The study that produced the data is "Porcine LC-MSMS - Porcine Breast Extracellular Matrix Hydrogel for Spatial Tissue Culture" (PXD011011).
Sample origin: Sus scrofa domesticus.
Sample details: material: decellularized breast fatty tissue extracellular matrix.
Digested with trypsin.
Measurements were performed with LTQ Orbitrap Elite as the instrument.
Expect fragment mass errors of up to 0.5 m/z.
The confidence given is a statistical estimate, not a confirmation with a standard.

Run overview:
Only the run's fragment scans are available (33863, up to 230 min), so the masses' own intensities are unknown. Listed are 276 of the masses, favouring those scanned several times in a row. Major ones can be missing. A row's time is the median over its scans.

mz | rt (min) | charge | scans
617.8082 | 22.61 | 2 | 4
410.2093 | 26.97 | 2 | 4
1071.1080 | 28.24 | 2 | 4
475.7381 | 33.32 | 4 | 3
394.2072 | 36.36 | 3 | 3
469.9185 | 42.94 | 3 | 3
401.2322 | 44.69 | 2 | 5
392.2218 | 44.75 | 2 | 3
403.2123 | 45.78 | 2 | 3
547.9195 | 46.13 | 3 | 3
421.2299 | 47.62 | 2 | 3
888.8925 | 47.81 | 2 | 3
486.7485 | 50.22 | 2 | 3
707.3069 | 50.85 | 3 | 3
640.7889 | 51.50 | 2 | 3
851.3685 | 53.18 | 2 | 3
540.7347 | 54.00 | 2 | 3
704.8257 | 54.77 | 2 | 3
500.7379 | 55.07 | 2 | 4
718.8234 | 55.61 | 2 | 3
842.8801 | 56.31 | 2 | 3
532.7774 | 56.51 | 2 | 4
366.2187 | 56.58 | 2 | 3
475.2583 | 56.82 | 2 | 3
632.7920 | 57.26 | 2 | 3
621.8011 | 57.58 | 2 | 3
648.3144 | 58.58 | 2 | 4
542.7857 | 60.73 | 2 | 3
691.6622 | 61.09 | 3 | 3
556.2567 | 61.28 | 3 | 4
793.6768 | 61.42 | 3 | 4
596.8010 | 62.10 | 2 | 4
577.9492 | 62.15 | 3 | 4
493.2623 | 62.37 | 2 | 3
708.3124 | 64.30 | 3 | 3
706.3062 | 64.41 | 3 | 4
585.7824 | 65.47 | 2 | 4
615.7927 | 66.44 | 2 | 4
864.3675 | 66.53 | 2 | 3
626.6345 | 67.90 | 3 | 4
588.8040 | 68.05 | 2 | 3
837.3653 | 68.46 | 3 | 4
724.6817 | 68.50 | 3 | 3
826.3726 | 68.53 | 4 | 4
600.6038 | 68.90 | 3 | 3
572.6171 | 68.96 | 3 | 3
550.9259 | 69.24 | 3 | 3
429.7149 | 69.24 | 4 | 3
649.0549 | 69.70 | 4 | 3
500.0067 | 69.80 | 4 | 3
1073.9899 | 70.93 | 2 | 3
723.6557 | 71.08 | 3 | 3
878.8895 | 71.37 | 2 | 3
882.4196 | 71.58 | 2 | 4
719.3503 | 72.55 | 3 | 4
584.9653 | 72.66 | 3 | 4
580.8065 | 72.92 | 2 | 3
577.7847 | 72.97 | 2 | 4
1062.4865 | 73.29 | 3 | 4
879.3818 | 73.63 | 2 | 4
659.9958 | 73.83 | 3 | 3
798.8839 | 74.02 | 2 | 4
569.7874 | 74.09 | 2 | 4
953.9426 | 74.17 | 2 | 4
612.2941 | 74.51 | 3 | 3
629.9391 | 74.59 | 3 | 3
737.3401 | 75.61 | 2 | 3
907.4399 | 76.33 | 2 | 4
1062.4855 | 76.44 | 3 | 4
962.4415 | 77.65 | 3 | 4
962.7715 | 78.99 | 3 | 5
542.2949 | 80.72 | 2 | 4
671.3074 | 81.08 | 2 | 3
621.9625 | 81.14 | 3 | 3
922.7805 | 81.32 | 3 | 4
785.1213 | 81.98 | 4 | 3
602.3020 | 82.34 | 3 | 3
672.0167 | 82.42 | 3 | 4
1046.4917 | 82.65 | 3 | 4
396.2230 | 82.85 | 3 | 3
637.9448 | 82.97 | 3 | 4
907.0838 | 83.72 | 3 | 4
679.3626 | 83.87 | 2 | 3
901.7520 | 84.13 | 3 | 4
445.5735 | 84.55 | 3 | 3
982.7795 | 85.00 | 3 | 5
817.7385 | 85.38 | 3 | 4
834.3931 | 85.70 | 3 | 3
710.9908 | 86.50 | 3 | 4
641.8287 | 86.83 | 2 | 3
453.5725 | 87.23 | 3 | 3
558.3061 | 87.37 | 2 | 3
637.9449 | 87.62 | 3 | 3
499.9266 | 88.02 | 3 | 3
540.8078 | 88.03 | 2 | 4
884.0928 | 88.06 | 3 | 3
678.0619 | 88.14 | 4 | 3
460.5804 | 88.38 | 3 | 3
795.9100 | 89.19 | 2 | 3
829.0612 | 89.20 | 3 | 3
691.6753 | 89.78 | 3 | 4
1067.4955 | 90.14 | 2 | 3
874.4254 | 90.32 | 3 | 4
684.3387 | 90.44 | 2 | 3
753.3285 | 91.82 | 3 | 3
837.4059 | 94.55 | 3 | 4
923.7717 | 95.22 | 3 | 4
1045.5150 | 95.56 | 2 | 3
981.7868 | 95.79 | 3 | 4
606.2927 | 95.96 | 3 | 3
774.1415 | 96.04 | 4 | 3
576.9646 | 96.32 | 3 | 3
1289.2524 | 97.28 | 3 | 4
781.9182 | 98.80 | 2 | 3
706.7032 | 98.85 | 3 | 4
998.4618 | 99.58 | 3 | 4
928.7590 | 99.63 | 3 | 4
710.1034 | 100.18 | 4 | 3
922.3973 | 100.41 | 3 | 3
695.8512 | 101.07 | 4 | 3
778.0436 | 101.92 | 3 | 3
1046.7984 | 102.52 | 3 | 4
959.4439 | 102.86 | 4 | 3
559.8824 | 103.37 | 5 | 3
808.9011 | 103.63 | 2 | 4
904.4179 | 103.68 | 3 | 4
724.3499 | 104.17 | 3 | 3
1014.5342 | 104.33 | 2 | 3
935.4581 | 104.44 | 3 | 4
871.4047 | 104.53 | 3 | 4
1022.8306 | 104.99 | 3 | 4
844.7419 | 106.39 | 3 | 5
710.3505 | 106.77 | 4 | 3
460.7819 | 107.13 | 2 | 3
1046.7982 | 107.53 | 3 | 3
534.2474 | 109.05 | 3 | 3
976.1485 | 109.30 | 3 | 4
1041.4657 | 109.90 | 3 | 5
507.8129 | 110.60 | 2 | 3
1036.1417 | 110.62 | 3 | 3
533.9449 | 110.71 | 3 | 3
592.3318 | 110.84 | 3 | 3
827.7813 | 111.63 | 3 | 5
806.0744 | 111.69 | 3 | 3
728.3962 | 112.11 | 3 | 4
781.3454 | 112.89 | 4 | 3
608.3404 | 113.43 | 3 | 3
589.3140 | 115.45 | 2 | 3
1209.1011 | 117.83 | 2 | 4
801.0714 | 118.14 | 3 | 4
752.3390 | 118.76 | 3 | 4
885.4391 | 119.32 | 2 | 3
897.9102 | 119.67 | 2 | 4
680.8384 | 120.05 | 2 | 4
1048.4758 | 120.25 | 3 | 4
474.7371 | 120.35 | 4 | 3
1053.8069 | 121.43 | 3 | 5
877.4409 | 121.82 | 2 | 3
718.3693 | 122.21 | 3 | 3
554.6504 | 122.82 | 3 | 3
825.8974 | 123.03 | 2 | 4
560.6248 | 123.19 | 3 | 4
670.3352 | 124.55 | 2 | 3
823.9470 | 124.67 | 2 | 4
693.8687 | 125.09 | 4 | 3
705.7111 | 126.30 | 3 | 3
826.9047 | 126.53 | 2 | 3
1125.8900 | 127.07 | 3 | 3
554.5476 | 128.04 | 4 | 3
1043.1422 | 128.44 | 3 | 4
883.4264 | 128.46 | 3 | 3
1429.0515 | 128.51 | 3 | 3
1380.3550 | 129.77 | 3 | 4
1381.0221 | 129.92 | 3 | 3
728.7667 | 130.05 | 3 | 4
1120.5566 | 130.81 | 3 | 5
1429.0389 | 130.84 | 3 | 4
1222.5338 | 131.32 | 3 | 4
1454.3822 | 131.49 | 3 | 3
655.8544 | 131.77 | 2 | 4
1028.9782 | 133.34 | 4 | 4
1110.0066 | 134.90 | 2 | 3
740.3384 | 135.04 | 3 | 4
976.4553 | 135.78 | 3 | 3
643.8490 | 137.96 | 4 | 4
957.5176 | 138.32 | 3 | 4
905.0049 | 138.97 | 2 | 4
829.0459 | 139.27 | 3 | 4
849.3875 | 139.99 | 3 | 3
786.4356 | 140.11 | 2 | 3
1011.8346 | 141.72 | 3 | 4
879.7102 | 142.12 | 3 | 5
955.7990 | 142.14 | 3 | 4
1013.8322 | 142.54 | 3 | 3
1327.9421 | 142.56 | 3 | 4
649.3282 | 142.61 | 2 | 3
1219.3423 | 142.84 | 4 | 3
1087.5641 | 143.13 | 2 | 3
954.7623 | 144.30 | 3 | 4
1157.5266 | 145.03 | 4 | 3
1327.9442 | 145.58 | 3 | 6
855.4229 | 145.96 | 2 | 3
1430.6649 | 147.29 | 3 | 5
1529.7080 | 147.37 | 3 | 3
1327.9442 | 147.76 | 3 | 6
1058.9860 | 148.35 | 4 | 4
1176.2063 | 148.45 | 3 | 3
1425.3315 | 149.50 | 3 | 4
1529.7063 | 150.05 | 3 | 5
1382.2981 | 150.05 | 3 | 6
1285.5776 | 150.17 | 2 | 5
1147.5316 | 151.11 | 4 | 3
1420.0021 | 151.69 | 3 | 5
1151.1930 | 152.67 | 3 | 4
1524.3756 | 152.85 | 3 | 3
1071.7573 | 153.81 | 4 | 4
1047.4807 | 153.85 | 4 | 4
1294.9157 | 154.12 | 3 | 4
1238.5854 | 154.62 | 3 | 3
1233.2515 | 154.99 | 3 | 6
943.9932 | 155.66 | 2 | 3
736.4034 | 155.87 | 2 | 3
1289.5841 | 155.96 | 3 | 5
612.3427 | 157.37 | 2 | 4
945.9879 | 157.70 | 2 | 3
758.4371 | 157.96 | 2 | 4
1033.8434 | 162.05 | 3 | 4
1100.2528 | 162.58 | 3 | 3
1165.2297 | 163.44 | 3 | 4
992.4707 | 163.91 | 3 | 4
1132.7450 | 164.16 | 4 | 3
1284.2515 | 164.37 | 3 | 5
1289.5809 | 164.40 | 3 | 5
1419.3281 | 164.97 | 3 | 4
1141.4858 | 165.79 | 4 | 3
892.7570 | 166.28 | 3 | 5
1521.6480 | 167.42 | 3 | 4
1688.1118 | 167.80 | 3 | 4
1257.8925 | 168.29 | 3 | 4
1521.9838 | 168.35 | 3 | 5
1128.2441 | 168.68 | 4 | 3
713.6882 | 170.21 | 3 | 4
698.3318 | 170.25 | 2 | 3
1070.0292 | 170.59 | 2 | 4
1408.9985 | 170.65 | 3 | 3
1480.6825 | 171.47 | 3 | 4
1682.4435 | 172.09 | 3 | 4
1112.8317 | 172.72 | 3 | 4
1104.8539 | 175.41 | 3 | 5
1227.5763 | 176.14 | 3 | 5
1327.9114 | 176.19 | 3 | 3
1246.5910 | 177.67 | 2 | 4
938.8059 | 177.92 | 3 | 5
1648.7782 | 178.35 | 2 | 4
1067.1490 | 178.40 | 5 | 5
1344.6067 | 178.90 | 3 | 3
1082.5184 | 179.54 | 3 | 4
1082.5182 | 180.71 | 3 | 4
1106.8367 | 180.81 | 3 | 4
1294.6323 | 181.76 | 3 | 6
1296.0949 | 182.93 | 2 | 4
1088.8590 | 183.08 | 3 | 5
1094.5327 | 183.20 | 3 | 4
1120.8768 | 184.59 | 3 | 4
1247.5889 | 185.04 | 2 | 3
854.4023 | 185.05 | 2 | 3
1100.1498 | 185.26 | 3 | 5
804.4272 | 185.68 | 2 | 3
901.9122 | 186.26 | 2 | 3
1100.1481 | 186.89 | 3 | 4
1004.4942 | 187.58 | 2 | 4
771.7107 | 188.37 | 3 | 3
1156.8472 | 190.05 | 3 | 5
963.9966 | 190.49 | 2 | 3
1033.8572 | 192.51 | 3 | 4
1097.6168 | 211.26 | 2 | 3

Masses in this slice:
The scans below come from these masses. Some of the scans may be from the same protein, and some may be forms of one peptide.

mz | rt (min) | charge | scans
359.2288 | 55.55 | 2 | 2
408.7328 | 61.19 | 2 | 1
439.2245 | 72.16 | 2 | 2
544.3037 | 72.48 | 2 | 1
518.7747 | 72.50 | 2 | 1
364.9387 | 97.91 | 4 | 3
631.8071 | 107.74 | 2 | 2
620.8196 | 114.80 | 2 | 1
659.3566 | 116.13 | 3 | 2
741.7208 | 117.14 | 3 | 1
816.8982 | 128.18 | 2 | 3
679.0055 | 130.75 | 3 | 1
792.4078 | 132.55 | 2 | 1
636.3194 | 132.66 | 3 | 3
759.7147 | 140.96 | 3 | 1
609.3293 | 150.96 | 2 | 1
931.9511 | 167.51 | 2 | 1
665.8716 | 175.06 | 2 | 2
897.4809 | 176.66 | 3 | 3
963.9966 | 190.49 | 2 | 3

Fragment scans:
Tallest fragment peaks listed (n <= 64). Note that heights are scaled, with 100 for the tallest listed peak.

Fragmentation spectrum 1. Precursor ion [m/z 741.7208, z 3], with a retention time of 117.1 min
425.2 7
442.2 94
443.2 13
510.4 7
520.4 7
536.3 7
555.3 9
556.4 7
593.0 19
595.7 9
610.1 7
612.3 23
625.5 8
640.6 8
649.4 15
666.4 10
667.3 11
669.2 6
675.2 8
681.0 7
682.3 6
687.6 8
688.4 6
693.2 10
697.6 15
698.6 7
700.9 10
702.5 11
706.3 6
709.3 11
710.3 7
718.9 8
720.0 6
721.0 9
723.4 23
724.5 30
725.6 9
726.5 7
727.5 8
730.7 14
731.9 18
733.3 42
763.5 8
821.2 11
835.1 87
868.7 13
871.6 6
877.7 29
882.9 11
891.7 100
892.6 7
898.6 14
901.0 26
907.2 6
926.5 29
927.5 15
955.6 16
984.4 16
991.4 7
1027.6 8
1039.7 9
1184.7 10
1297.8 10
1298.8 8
Sequences that fit:
- GAQGPPGPTGPPGLIGEQGIP(ox)GPR - 35%
- other - 65%
Protein: a variant or close relative of Collagen alpha-3(VI) chain (COL6A3, A0A8D1N6W3), if the peptide is right
Annotation: [(425.2, "y4-NH3+"), (442.2, "y4+"), (443.2, "y4+ isotope"), (520.4, "y10++"), (536.3, "b13++"), (555.3, "y5+"), (593.0, "b14++"), (612.3, "y6+"), (649.4, "b15++"), (702.5, "y14++"), (723.4, "y7-NH3+"), (730.7, "y15++"), (733.3, "b17-H2O++"), (763.5, "b9+"), (835.1, "b19++"), (891.7, "b20++"), (907.2, "y19++"), (926.5, "y9+"), (927.5, "y9+ isotope"), (955.6, "y20++"), (984.4, "y21++"), (1039.7, "y10+"), (1184.7, "b14+"), (1297.8, "b15+"), (1298.8, "b15+ isotope")]

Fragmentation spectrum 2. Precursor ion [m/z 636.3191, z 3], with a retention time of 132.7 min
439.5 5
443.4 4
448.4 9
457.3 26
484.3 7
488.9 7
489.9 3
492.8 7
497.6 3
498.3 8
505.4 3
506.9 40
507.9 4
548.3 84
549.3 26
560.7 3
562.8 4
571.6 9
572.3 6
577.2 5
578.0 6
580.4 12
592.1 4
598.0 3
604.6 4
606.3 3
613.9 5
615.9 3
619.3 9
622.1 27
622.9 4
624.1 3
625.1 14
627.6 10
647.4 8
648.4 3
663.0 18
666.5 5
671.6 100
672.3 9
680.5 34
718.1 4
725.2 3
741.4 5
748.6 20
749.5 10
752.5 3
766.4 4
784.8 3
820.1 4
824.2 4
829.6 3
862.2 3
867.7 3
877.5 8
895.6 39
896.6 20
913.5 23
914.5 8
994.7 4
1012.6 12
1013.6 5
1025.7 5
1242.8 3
Sequences that fit:
- HIATNDNFVFTVPEFR - 90%
Protein: Collagen alpha-3(VI) chain (COL6A3, A0A8D1N6W3)
Annotation: [(448.4, "y7++ or b8-H2O++"), (457.3, "b8++"), (506.9, "b9++"), (548.3, "y4+"), (549.3, "y4+ isotope"), (571.6, "y9++ or b10-H2O++"), (580.4, "b10++"), (622.1, "b11-H2O++"), (647.4, "y5+"), (648.4, "y5+ isotope"), (671.6, "b12-H2O++"), (680.5, "b12++"), (748.6, "y6+"), (749.5, "y6+ isotope"), (766.4, "b7+"), (895.6, "y7+"), (896.6, "y7+ isotope"), (913.5, "b8+"), (914.5, "b8+ isotope"), (1012.6, "b9+"), (1013.6, "b9+ isotope")]

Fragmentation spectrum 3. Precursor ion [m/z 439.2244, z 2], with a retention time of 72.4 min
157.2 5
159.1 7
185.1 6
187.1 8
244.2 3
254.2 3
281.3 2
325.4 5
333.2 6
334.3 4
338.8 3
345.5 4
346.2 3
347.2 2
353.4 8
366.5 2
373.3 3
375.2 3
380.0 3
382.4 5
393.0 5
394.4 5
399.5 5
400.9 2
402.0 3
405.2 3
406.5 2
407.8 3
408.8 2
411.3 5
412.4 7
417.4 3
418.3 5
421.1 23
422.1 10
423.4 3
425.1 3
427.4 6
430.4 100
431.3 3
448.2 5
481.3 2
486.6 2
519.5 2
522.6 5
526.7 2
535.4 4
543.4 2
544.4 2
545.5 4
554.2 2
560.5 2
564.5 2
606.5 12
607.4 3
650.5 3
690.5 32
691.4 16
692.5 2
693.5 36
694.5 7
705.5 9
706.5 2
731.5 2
Sequences that fit:
- ALSASDWK - 99%
Protein: Ig lambda chain C region (P01846)
Annotation: [(157.2, "a2+"), (185.1, "b2+"), (244.2, "a3+"), (254.2, "b3-H2O+"), (333.2, "y2+"), (412.4, "b5-H2O+"), (448.2, "y3+"), (535.4, "y4+"), (545.5, "b6+"), (606.5, "y5+"), (607.4, "y5+ isotope"), (693.5, "y6+"), (694.5, "y6+ isotope"), (731.5, "b7+")]

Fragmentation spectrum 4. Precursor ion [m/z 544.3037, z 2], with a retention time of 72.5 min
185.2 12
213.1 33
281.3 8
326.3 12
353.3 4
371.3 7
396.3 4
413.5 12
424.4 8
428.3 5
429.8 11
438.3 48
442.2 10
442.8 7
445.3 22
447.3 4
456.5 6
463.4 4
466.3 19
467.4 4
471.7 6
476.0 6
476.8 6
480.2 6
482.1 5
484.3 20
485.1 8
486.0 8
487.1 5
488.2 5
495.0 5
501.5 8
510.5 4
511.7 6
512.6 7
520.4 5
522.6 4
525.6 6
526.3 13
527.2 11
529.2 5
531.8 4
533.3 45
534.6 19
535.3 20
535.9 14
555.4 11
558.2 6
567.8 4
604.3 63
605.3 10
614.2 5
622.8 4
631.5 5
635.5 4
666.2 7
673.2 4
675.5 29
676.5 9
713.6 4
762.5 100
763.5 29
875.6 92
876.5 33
Sequences that fit:
- VLISAAPSSDK - 99%
Protein: Collagen alpha-3(VI) chain (COL6A3, A0A8D1N6W3)
Annotation: [(185.2, "a2+"), (213.1, "b2+"), (326.3, "b3+"), (413.5, "b4+"), (438.3, "y9++"), (466.3, "b5-H2O+"), (467.4, "b5-H2O+ isotope"), (484.3, "b5+"), (533.3, "y5+"), (535.3, "precursor-H2O++"), (555.4, "b6+"), (604.3, "y6+"), (605.3, "y6+ isotope"), (675.5, "y7+"), (676.5, "y7+ isotope"), (762.5, "y8+"), (763.5, "y8+ isotope"), (875.6, "y9+"), (876.5, "y9+ isotope")]

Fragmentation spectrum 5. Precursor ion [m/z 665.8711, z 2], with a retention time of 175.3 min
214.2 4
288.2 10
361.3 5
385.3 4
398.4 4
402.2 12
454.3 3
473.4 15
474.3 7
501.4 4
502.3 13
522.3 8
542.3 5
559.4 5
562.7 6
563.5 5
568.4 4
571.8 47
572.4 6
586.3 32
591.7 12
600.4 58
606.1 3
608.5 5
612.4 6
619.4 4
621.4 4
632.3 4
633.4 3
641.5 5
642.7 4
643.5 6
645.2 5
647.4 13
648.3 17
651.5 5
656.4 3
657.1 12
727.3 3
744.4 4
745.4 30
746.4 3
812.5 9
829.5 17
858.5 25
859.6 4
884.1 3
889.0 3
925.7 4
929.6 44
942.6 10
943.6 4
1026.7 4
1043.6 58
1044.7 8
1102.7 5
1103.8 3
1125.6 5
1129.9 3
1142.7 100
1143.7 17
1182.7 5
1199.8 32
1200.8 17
Sequences that fit:
- ALGFLGGELANVGL - 99%
Protein: Collagen alpha-3(VI) chain (COL6A3, A0A8D1N6W3)
Annotation: [(214.2, "a3+"), (288.2, "y3+"), (361.3, "a4+"), (385.3, "y4-NH3+"), (402.2, "y4+"), (473.4, "y5+"), (502.3, "b5+"), (542.3, "b6-NH3+"), (559.4, "b6+"), (568.4, "y6-H2O+"), (586.3, "y6+"), (657.1, "precursor-H2O++"), (727.3, "b8-H2O+"), (745.4, "b8+"), (746.4, "b8+ isotope"), (812.5, "y9-NH3+"), (829.5, "y9+"), (858.5, "b9+"), (859.6, "b9+ isotope"), (929.6, "b10+"), (942.6, "y10+"), (943.6, "y10+ isotope"), (1026.7, "b11-NH3+"), (1043.6, "b11+"), (1044.7, "b11+ isotope"), (1125.6, "b12-NH3+"), (1142.7, "b12+"), (1143.7, "b12+ isotope"), (1182.7, "b13-NH3+"), (1199.8, "b13+"), (1200.8, "b13+ isotope")]

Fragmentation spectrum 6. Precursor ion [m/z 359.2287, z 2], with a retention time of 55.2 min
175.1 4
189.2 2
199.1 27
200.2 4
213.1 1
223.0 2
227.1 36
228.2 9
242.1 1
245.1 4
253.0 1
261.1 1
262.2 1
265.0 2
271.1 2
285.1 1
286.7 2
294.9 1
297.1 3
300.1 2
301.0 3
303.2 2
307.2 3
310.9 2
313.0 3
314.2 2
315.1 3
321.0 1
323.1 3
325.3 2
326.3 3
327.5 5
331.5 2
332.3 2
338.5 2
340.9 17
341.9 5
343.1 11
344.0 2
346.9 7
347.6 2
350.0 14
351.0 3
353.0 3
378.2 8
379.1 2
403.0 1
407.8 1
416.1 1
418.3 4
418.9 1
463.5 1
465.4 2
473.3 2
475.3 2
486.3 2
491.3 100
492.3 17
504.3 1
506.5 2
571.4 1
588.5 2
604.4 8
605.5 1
Sequences that fit:
- ILISSGK - 80%
- other - 20%
Protein: a variant or close relative of Collagen alpha-3(VI) chain (COL6A3, A0A8D1N6W3), if the peptide is right
Annotation: [(199.1, "a2+"), (227.1, "b2+"), (350.0, "precursor-H2O++"), (378.2, "y4+"), (379.1, "y4+ isotope"), (491.3, "y5+"), (492.3, "y5+ isotope"), (604.4, "y6+"), (605.5, "y6+ isotope")]

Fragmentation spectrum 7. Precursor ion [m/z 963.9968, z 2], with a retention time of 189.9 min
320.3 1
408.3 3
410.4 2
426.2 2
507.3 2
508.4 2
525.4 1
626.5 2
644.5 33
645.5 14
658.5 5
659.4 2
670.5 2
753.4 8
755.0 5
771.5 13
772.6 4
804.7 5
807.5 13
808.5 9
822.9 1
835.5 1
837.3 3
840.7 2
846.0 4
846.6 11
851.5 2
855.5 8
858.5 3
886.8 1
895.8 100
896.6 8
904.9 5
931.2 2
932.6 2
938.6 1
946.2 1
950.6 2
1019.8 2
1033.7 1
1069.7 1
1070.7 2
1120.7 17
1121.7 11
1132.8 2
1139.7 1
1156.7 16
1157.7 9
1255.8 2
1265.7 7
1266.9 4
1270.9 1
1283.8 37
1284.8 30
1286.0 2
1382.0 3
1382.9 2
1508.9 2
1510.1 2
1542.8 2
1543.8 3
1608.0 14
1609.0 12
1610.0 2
Sequences that fit:
- ATLVC(cam)LISDFYPGAVTVT - 99%
Protein: Ig lambda chain C region (P01846)
Annotation: [(320.3, "y3+"), (644.5, "y7+"), (645.5, "y7+ isotope"), (658.5, "b6+"), (659.4, "b6+ isotope"), (753.4, "b7-H2O+"), (771.5, "b7+"), (772.6, "b7+ isotope"), (807.5, "y8+"), (808.5, "y8+ isotope"), (858.5, "b8+"), (1120.7, "b10+"), (1121.7, "b10+ isotope"), (1156.7, "y11+"), (1157.7, "y11+ isotope"), (1255.8, "a11+"), (1265.7, "b11-H2O+"), (1266.9, "b11-H2O+ isotope"), (1283.8, "b11+"), (1284.8, "b11+ isotope"), (1608.0, "b15+"), (1609.0, "b15+ isotope")]

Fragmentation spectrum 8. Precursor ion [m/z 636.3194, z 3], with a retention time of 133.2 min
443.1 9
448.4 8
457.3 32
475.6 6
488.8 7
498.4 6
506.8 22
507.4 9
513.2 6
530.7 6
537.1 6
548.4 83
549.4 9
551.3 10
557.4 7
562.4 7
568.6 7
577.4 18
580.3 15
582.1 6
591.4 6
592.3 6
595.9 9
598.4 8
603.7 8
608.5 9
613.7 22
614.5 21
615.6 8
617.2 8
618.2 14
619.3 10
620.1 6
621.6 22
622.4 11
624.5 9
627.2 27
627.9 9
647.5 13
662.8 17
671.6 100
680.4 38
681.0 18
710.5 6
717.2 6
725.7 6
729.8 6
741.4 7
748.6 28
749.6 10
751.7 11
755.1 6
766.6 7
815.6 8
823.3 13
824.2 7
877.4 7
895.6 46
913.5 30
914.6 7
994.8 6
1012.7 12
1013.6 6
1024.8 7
Same precursor as scan 2. The peaks in common include that scan's b9+, b9++, b10++, b12++, y4+, y5+, y6+ and y7+.
Sequences that fit:
- HIATNDNFVFTVPEFR - 99%
Protein: Collagen alpha-3(VI) chain (COL6A3, A0A8D1N6W3)
Annotation: [(448.4, "y7++ or b8-H2O++"), (457.3, "b8++"), (506.8, "b9++"), (548.4, "y4+"), (549.4, "y4+ isotope"), (580.3, "b10++"), (647.5, "y5+"), (671.6, "b12-H2O++"), (680.4, "b12++"), (748.6, "y6+"), (749.6, "y6+ isotope"), (766.6, "b7+"), (895.6, "y7+"), (913.5, "b8+"), (914.6, "b8+ isotope"), (994.8, "y8+"), (1012.7, "b9+"), (1013.6, "b9+ isotope")]

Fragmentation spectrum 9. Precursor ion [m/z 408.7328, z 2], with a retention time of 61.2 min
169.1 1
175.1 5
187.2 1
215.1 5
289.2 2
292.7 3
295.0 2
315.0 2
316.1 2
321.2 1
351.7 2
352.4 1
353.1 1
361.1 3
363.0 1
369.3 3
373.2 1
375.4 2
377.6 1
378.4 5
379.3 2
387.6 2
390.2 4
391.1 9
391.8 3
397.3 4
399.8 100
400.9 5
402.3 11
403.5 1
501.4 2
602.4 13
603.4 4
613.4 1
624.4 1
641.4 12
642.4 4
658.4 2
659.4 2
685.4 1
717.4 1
Sequences that fit:
- VDTVLNR - 99%
Protein: a variant or close relative of Collagen alpha-3(VI) chain (COL6A3, A0A8D1N6W3)
Annotation: [(175.1, "y1+"), (215.1, "b2+"), (292.7, "y5-H2O++"), (316.1, "b3+"), (397.3, "b4-H2O+"), (399.8, "precursor-H2O++"), (402.3, "y3+"), (501.4, "y4+"), (602.4, "y5+"), (603.4, "y5+ isotope"), (642.4, "b6+")]

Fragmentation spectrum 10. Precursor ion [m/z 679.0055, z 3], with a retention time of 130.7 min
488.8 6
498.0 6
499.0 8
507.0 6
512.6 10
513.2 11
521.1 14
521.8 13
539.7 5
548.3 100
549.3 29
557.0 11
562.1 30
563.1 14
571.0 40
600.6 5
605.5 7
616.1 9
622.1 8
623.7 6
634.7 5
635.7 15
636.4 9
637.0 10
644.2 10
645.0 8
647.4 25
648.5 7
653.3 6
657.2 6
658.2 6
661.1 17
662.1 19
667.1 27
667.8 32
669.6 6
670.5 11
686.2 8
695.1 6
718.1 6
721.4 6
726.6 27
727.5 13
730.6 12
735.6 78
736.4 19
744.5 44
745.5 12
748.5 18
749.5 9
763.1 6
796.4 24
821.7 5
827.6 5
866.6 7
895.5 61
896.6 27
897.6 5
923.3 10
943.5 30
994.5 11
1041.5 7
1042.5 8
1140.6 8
Compared with scan 8, the neutral mass is about 128.06 Da heavier. Recurring here: scan 8's y4+, y5+, y6+, y7+ and y8+. Moved by the same mass, divided by the ion's charge: that scan's b8+ to 1041.5 (b9+ here), b9+ to 1140.6 (b10+ here), b9++ to 571.0 (b10++ here), b12++ to 744.5 (b13++ here).
Sequences that fit:
- QHIATNDNFVFTVPEFR - 90%
Protein: Collagen alpha-3(VI) chain (COL6A3, A0A8D1N6W3)
Annotation: [(498.0, "y8++"), (548.3, "y4+"), (549.3, "y4+ isotope"), (571.0, "b10++"), (647.4, "y5+"), (648.5, "y5+ isotope"), (695.1, "b12++"), (735.6, "b13-H2O++"), (744.5, "b13++"), (748.5, "y6+"), (749.5, "y6+ isotope"), (895.5, "y7+"), (896.6, "y7+ isotope"), (994.5, "y8+"), (1041.5, "b9+"), (1140.6, "b10+")]

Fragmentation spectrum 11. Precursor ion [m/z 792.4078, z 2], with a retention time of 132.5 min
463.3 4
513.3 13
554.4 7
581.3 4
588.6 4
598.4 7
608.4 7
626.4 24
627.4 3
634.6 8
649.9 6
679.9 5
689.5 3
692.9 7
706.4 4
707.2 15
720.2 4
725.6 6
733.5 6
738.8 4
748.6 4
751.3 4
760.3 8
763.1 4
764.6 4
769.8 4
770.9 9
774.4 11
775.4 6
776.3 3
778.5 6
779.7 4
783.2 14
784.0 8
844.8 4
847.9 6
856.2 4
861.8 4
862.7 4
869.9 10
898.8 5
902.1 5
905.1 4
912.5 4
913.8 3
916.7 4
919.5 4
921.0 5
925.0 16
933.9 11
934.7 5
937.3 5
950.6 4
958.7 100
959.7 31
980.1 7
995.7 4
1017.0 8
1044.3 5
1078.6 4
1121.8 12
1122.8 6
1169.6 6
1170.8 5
Sequences that fit:
- ISDFYPGAVTVTWK - 60%
- other - 40%
Protein: Ig lambda chain C region (P01846), if the peptide is right
Annotation: [(463.3, "b4+"), (598.4, "a5+"), (608.4, "b5-H2O+"), (626.4, "b5+"), (627.4, "b5+ isotope"), (634.6, "y5+"), (733.5, "y6+"), (861.8, "y8+"), (950.6, "b9+"), (958.7, "y9+"), (959.7, "y9+ isotope"), (1121.8, "y10+")]

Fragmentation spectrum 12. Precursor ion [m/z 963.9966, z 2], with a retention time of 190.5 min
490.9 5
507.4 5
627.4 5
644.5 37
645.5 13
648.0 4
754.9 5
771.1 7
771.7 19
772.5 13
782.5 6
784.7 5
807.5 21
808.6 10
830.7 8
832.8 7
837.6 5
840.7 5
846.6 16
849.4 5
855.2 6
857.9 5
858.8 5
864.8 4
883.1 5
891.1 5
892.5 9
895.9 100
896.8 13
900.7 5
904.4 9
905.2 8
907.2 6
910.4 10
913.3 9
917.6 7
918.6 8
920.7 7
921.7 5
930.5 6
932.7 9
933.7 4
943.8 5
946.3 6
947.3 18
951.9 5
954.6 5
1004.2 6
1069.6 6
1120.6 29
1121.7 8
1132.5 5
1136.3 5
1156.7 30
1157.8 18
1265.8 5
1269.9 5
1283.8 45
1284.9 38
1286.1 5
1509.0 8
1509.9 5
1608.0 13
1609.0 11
The same precursor as scan 7. Recurring here: scan 7's b7+, b8+, b10+, b11+, b15+, y7+, y8+ and y11+.
Sequences that fit:
- ATLVC(cam)LISDFYPGAVTVT - 90%
Protein: Ig lambda chain C region (P01846)
Annotation: [(644.5, "y7+"), (645.5, "y7+ isotope"), (771.7, "b7+"), (807.5, "y8+"), (808.6, "y8+ isotope"), (830.7, "a8+"), (840.7, "b8-H2O+"), (858.8, "b8+"), (954.6, "y9+"), (1069.6, "y10+"), (1120.6, "b10+"), (1121.7, "b10+ isotope"), (1156.7, "y11+"), (1157.8, "y11+ isotope"), (1265.8, "b11-H2O+"), (1269.9, "y12+"), (1283.8, "b11+"), (1284.9, "b11+ isotope"), (1509.0, "b14+"), (1509.9, "b14+ isotope"), (1608.0, "b15+"), (1609.0, "b15+ isotope")]

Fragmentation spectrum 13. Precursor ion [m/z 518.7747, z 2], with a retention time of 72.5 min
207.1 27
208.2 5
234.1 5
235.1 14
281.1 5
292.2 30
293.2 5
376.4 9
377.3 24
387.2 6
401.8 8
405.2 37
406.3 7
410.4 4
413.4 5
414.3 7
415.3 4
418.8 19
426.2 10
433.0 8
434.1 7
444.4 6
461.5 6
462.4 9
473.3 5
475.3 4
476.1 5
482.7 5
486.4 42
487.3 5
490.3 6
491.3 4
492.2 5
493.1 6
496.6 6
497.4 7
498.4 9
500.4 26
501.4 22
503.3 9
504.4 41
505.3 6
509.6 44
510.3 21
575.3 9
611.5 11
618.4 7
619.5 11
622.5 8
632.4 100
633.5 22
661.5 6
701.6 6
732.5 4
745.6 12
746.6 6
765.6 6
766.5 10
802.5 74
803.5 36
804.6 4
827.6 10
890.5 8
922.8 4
Sequences that fit:
- SFGLGAQAASK - 99%
Protein: Collagen alpha-3(VI) chain (COL6A3, A0A8D1N6W3)
Annotation: [(207.1, "a2+"), (234.1, "y2+"), (235.1, "b2+"), (292.2, "b3+"), (377.3, "a4+"), (387.2, "b4-H2O+"), (401.8, "y9++"), (405.2, "b4+"), (406.3, "b4+ isotope"), (462.4, "b5+"), (504.4, "y5+"), (505.3, "y5+ isotope"), (509.6, "precursor-H2O++"), (575.3, "y6+"), (632.4, "y7+"), (633.5, "y7+ isotope"), (661.5, "b7+"), (732.5, "b8+"), (745.6, "y8+"), (746.6, "y8+ isotope"), (802.5, "y9+"), (890.5, "b10+")]

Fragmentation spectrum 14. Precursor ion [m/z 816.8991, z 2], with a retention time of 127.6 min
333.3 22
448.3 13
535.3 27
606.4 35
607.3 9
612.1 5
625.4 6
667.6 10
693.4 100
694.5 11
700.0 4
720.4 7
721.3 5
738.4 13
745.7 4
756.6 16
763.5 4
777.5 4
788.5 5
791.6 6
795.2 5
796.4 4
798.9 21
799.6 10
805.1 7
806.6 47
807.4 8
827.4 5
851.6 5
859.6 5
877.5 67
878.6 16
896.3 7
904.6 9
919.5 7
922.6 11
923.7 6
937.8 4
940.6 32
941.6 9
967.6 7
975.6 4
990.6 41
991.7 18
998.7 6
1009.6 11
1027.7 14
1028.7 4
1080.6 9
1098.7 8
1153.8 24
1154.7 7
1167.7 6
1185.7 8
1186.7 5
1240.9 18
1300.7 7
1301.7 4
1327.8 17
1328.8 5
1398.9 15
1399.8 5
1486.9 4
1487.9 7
Relative to scan 3, this peptide measures about 755.35 Da heavier. The peaks in common include scan 3's y2+, y3+, y4+, y5+ and y6+. Shifted by that mass: scan 3's b2+ to 940.6 (b9+ here), b6+ to 1300.7 (b13+ here), b7+ to 1486.9 (b14+ here).
Sequences that fit:
- YAASSYLALSASDWK - 99%
Protein: Ig lambda chain C region (P01846)
Annotation: [(333.3, "y2+"), (448.3, "y3+"), (535.3, "y4+"), (606.4, "y5+"), (607.3, "y5+ isotope"), (625.4, "b6-H2O+"), (693.4, "y6+"), (694.5, "y6+ isotope"), (700.0, "y13++"), (738.4, "b7-H2O+"), (756.6, "b7+"), (788.5, "y7-H2O+"), (806.6, "y7+"), (807.4, "y7+ isotope"), (827.4, "b8+"), (859.6, "y8-H2O+"), (877.5, "y8+"), (878.6, "y8+ isotope"), (922.6, "b9-H2O+"), (923.7, "b9-H2O+ isotope"), (940.6, "b9+"), (941.6, "b9+ isotope"), (990.6, "y9+"), (991.7, "y9+ isotope"), (1009.6, "b10-H2O+"), (1027.7, "b10+"), (1028.7, "b10+ isotope"), (1080.6, "b11-H2O+"), (1098.7, "b11+"), (1153.8, "y10+"), (1154.7, "y10+ isotope"), (1167.7, "b12-H2O+"), (1185.7, "b12+"), (1186.7, "b12+ isotope"), (1240.9, "y11+"), (1300.7, "b13+"), (1301.7, "b13+ isotope"), (1327.8, "y12+"), (1328.8, "y12+ isotope"), (1398.9, "y13+"), (1399.8, "y13+ isotope"), (1486.9, "b14+")]

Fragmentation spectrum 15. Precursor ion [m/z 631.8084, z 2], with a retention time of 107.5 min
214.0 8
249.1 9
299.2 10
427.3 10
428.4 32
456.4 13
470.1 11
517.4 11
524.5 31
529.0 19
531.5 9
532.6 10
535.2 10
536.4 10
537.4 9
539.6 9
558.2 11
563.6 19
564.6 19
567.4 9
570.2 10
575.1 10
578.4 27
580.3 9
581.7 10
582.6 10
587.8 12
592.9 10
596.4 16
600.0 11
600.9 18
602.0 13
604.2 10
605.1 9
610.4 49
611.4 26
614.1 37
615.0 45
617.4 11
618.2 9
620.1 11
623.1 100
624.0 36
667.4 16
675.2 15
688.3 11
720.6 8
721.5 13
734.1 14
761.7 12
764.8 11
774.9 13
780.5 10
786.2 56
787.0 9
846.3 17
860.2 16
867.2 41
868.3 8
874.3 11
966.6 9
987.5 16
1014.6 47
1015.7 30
Sequences that fit:
- TM(ox)FSLNSFATK - 99%
Protein: Collagen alpha-3(VI) chain (COL6A3, A0A8D1N6W3)
Annotation: [(249.1, "b2+"), (536.4, "y5-NH3+"), (578.4, "b5-H2O+"), (596.4, "b5+"), (623.1, "precursor-H2O++"), (667.4, "y6+"), (780.5, "y7+"), (1014.6, "y9+"), (1015.7, "y9+ isotope")]

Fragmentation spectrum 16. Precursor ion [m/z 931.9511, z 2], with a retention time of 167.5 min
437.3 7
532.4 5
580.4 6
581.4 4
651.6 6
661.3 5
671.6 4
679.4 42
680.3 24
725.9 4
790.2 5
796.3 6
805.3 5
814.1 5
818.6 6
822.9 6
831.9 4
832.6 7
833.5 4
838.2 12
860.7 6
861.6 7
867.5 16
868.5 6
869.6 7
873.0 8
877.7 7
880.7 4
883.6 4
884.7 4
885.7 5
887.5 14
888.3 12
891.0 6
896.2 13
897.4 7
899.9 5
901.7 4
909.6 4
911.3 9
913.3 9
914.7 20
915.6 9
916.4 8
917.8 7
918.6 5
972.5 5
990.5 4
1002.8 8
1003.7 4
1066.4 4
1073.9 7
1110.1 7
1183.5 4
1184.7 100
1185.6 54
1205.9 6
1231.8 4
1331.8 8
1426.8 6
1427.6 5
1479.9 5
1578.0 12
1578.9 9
Sequences that fit:
- AVDVFFPPEAQNDFPVA - 80%
- other - 20%
Protein: Clathrin heavy chain (A0A4X1SSY6), if the peptide is right
Annotation: [(532.4, "b5+"), (651.6, "a6+"), (679.4, "b6+"), (680.3, "b6+ isotope"), (861.6, "y8+"), (972.5, "y9-H2O+"), (1002.8, "b9+"), (1003.7, "b9+ isotope"), (1073.9, "b10+"), (1184.7, "y11+"), (1185.6, "y11+ isotope"), (1331.8, "y12+"), (1578.0, "y14+ or b14+")]

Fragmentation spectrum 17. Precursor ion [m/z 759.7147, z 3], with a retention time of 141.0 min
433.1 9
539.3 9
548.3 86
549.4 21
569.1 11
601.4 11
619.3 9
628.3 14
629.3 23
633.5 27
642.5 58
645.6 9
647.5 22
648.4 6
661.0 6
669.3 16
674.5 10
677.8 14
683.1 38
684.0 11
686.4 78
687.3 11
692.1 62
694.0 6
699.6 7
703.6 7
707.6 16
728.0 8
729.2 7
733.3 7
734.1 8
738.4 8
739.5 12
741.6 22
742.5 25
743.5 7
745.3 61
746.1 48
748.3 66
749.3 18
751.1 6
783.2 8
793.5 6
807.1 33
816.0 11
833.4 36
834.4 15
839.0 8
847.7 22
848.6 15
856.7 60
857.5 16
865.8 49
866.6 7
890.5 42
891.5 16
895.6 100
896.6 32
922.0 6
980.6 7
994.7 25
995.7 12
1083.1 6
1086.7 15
Against scan 10, this peptide measures about 242.13 Da heavier. The peaks in common include that scan's y4+, y5+, y6+, y7+ and y8+. Moved by the same mass, divided by the ion's charge: that scan's b10++ to 692.1 (b12++ here), b12++ to 816.0 (b14++ here), b13++ to 865.8 (b15++ here).
Sequences that fit:
- ELQHIATNDNFVFTVPEFR - 99%
Protein: Collagen alpha-3(VI) chain (COL6A3, A0A8D1N6W3)
Annotation: [(548.3, "y4+"), (549.4, "y4+ isotope"), (569.1, "b10++"), (628.3, "y10++"), (629.3, "y5-H2O+"), (633.5, "b11-H2O++"), (642.5, "b11++"), (647.5, "y5+"), (648.4, "y5+ isotope"), (674.5, "b6-H2O+"), (683.1, "b12-H2O++"), (692.1, "b12++"), (734.1, "y12-H2O++"), (748.3, "y6+"), (749.3, "y6+ isotope"), (807.1, "b14-H2O++"), (816.0, "b14++"), (856.7, "b15-H2O++"), (865.8, "b15++"), (895.6, "y7+"), (896.6, "y7+ isotope"), (994.7, "y8+"), (995.7, "y8+ isotope")]

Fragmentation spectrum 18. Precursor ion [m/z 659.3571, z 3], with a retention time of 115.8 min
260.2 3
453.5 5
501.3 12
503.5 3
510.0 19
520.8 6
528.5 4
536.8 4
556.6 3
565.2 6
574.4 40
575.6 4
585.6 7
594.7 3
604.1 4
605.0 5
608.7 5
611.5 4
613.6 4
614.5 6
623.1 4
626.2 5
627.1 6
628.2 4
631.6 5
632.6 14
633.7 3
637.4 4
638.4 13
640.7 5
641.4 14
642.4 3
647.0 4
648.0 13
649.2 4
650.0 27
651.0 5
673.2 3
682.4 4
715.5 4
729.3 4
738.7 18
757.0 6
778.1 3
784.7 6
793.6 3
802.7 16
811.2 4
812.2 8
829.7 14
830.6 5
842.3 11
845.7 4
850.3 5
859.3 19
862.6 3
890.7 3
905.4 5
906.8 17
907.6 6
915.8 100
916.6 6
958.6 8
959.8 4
Sequences that fit:
- RPPGGPGGGGDLENTLQLIK - 99%
Protein: Olfactomedin like 3 (OLFML3, H6UWK6)
Annotation: [(260.2, "y2+"), (501.3, "y4+"), (510.0, "b12++"), (574.4, "b13++"), (614.5, "y5+"), (738.7, "b16++"), (802.7, "b17++"), (829.7, "y7+"), (830.6, "y7+ isotope"), (859.3, "b18++"), (905.4, "b11+"), (906.8, "b19-H2O++"), (915.8, "b19++"), (958.6, "y8+"), (959.8, "y8+ isotope")]

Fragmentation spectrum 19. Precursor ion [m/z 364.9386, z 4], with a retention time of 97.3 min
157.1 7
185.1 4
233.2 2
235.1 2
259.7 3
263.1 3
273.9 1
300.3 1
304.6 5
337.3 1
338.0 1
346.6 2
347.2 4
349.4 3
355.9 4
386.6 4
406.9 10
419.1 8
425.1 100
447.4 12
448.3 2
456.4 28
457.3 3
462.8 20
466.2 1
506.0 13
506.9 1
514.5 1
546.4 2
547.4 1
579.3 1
Sequences that fit:
- ALDFVVDHHFTR - 99%
Protein: Collagen alpha-3(VI) chain (COL6A3, A0A8D1N6W3)
Annotation: [(185.1, "b2+"), (349.4, "y5++"), (406.9, "y6++"), (425.1, "y10+++"), (447.4, "b4+"), (448.3, "b4+ isotope"), (456.4, "y7++"), (462.8, "y11+++"), (506.0, "y8++"), (546.4, "b5+")]

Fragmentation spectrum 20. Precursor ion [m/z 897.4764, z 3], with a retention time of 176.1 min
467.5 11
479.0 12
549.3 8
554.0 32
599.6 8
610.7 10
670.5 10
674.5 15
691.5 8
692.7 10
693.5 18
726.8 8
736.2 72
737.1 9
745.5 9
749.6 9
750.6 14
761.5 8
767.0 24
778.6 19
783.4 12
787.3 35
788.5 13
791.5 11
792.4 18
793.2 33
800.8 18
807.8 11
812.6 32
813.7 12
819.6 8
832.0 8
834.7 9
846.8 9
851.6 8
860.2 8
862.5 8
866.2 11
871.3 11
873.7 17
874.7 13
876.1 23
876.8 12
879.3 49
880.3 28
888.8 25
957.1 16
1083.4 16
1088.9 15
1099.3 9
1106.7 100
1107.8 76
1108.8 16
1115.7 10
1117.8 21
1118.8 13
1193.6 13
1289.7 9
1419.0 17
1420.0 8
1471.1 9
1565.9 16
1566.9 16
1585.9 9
Sequences that fit:
- YLVWESLPEPGQAIPTYAVTSVLR isolated at M+1 - 75%
- YLVWESLPEPGQ(deam)AIPTYAVTSVLR - 10%
- other - 15%
Deamidation and a 13C precursor both add about 1 Da.
Protein: IgM (A0A480QMR6)
Annotation (first sequence): [(554.0, "y10++"), (610.7, "y11++"), (674.5, "y6+"), (691.5, "b5+"), (736.2, "b13++"), (745.5, "y7+"), (761.5, "b6-NH3+"), (778.6, "b6+"), (787.3, "y15++"), (792.4, "b14++"), (851.6, "y16++"), (1106.7, "y10+"), (1107.8, "y10+ isotope"), (1117.8, "b9+"), (1118.8, "b9+ isotope"), (1419.0, "y13+"), (1420.0, "y13+ isotope"), (1471.1, "b13+"), (1565.9, "b14-H2O+"), (1566.9, "b14-H2O+ isotope")]

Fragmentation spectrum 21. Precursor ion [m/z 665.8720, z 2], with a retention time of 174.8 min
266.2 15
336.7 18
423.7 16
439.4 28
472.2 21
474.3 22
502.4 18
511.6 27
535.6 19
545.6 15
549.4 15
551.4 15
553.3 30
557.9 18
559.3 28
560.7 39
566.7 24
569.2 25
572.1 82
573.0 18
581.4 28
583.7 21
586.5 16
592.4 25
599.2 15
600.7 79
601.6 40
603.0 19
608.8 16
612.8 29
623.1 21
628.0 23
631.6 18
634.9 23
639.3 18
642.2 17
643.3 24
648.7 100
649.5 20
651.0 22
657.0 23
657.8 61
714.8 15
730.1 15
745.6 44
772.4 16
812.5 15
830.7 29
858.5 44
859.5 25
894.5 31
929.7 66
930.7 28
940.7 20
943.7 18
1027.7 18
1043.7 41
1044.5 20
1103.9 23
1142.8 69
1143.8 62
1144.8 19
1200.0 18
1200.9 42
Same precursor as scan 5. Shared peaks include scan 5's b5+, b8+, b9+, b10+, b11+, b12+, b13+ and y6+.
Sequences that fit:
- ALGFLGGELANVGL - 99%
Protein: Collagen alpha-3(VI) chain (COL6A3, A0A8D1N6W3)
Annotation: [(474.3, "a5+"), (502.4, "b5+"), (586.5, "y6+"), (657.0, "precursor-H2O++"), (657.8, "precursor-NH3++"), (745.6, "b8+"), (772.4, "y8+"), (858.5, "b9+"), (859.5, "b9+ isotope"), (929.7, "b10+"), (930.7, "b10+ isotope"), (1043.7, "b11+"), (1044.5, "b11+ isotope"), (1142.8, "b12+"), (1143.8, "b12+ isotope"), (1200.0, "b13+")]

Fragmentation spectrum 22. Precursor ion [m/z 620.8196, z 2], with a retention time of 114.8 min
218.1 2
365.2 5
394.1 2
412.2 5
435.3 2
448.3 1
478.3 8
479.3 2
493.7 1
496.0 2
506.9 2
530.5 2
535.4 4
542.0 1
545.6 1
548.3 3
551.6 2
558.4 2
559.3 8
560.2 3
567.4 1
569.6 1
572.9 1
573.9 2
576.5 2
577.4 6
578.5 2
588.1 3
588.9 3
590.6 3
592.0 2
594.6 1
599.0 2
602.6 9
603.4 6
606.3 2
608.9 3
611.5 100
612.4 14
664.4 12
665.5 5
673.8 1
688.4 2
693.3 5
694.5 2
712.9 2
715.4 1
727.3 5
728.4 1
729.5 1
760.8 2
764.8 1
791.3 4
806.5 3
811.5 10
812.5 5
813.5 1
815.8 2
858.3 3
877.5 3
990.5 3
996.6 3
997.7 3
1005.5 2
Compared with scan 3, the neutral mass is about 363.19 Da heavier. Shared peaks include scan 3's y4+ and y6+. Moved by the same mass: that scan's b2+ to 548.3 (b5+ here).
Sequences that fit:
- SYLALSASDWK - 90%
Protein: Ig lambda chain C region (P01846)
Annotation: [(535.4, "y4+"), (548.3, "b5+"), (577.4, "y10++"), (611.5, "precursor-H2O++"), (693.3, "y6+"), (694.5, "y6+ isotope"), (806.5, "y7+"), (877.5, "y8+"), (990.5, "y9+")]

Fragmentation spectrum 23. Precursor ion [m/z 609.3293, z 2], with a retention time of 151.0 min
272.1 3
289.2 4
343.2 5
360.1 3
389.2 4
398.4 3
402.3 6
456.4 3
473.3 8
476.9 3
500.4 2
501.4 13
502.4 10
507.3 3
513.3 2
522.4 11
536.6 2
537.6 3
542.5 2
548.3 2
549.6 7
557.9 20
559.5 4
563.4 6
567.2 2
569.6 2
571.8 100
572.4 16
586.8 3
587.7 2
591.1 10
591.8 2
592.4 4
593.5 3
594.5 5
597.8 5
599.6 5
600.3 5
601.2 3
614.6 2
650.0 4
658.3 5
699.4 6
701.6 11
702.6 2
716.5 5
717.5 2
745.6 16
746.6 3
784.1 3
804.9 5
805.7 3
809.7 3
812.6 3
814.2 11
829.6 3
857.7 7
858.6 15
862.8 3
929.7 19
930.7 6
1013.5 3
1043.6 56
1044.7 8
Compared with scan 5, this peptide measures about 113.08 Da lighter. Recurring here: scan 5's b5+, b6+, b8+, b9+, b10+ and b11+. Moved by the same mass: that scan's y4+ to 289.2 (y3+ here), y6+ to 473.3 (y5+ here), y9+ to 716.5 (y8+ here), y10+ to 829.6 (y9+ here).
Sequences that fit:
- ALGFLGGELANVG - 99%
Protein: Collagen alpha-3(VI) chain (COL6A3, A0A8D1N6W3)
Annotation: [(289.2, "y3+"), (343.2, "y4-NH3+"), (389.2, "b4+"), (473.3, "y5+"), (502.4, "b5+"), (559.5, "b6+"), (699.4, "y8-NH3+"), (716.5, "y8+"), (745.6, "b8+"), (746.6, "b8+ isotope"), (812.6, "y9-NH3+"), (829.6, "y9+"), (858.6, "b9+"), (929.7, "b10+"), (930.7, "b10+ isotope"), (1043.6, "b11+"), (1044.7, "b11+ isotope")]

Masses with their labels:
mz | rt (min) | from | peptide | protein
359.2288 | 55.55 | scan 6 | ILISSGK (uncertain) | a variant or close relative of COL6A3, if the peptide is right
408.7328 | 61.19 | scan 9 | VDTVLNR | a variant or close relative of COL6A3
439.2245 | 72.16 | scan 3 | ALSASDWK | Ig lambda chain C region (P01846)
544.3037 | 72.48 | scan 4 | VLISAAPSSDK | COL6A3
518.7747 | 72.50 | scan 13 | SFGLGAQAASK | COL6A3
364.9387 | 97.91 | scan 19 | ALDFVVDHHFTR | COL6A3
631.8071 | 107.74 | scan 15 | TM(ox)FSLNSFATK | COL6A3
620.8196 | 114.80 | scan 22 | SYLALSASDWK | Ig lambda chain C region (P01846)
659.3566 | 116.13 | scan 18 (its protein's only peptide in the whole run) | RPPGGPGGGGDLENTLQLIK | OLFML3 (rests on one peptide)
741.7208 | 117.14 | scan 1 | GAQGPPGPTGPPGLIGEQGIP(ox)GPR (only a guess) | a variant or close relative of COL6A3, if the peptide is right
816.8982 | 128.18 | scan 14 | YAASSYLALSASDWK | Ig lambda chain C region (P01846)
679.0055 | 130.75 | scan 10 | QHIATNDNFVFTVPEFR | COL6A3
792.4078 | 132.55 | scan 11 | ISDFYPGAVTVTWK (uncertain) | Ig lambda chain C region (P01846), if the peptide is right
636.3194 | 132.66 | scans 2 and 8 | HIATNDNFVFTVPEFR | COL6A3
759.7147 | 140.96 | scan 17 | ELQHIATNDNFVFTVPEFR | COL6A3
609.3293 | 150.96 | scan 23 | ALGFLGGELANVG | COL6A3
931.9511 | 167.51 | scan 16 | AVDVFFPPEAQNDFPVA (uncertain) | Clathrin heavy chain (A0A4X1SSY6), if the peptide is right
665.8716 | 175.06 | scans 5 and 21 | ALGFLGGELANVGL | COL6A3
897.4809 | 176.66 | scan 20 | YLVWESLPEPGQAIPTYAVTSVLR isolated at M+1 (uncertain) | IgM (A0A480QMR6)
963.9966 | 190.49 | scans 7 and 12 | ATLVC(cam)LISDFYPGAVTVT | Ig lambda chain C region (P01846)

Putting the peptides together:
- Scans 2, 4, 5, 8, 9, 10, 13, 15, 17, 19, 21 and 23: 10 peptides of Collagen alpha-3(VI) chain (COL6A3, A0A8D1N6W3) or of its close relatives. Scans 1 and 6 may belong here too.
- Scans 3, 7, 12, 14 and 22: 4 peptides of Ig lambda chain C region (P01846). These scans cover residues 23-40 and 65-79 of its 105 residues. Scan 11 may belong here too.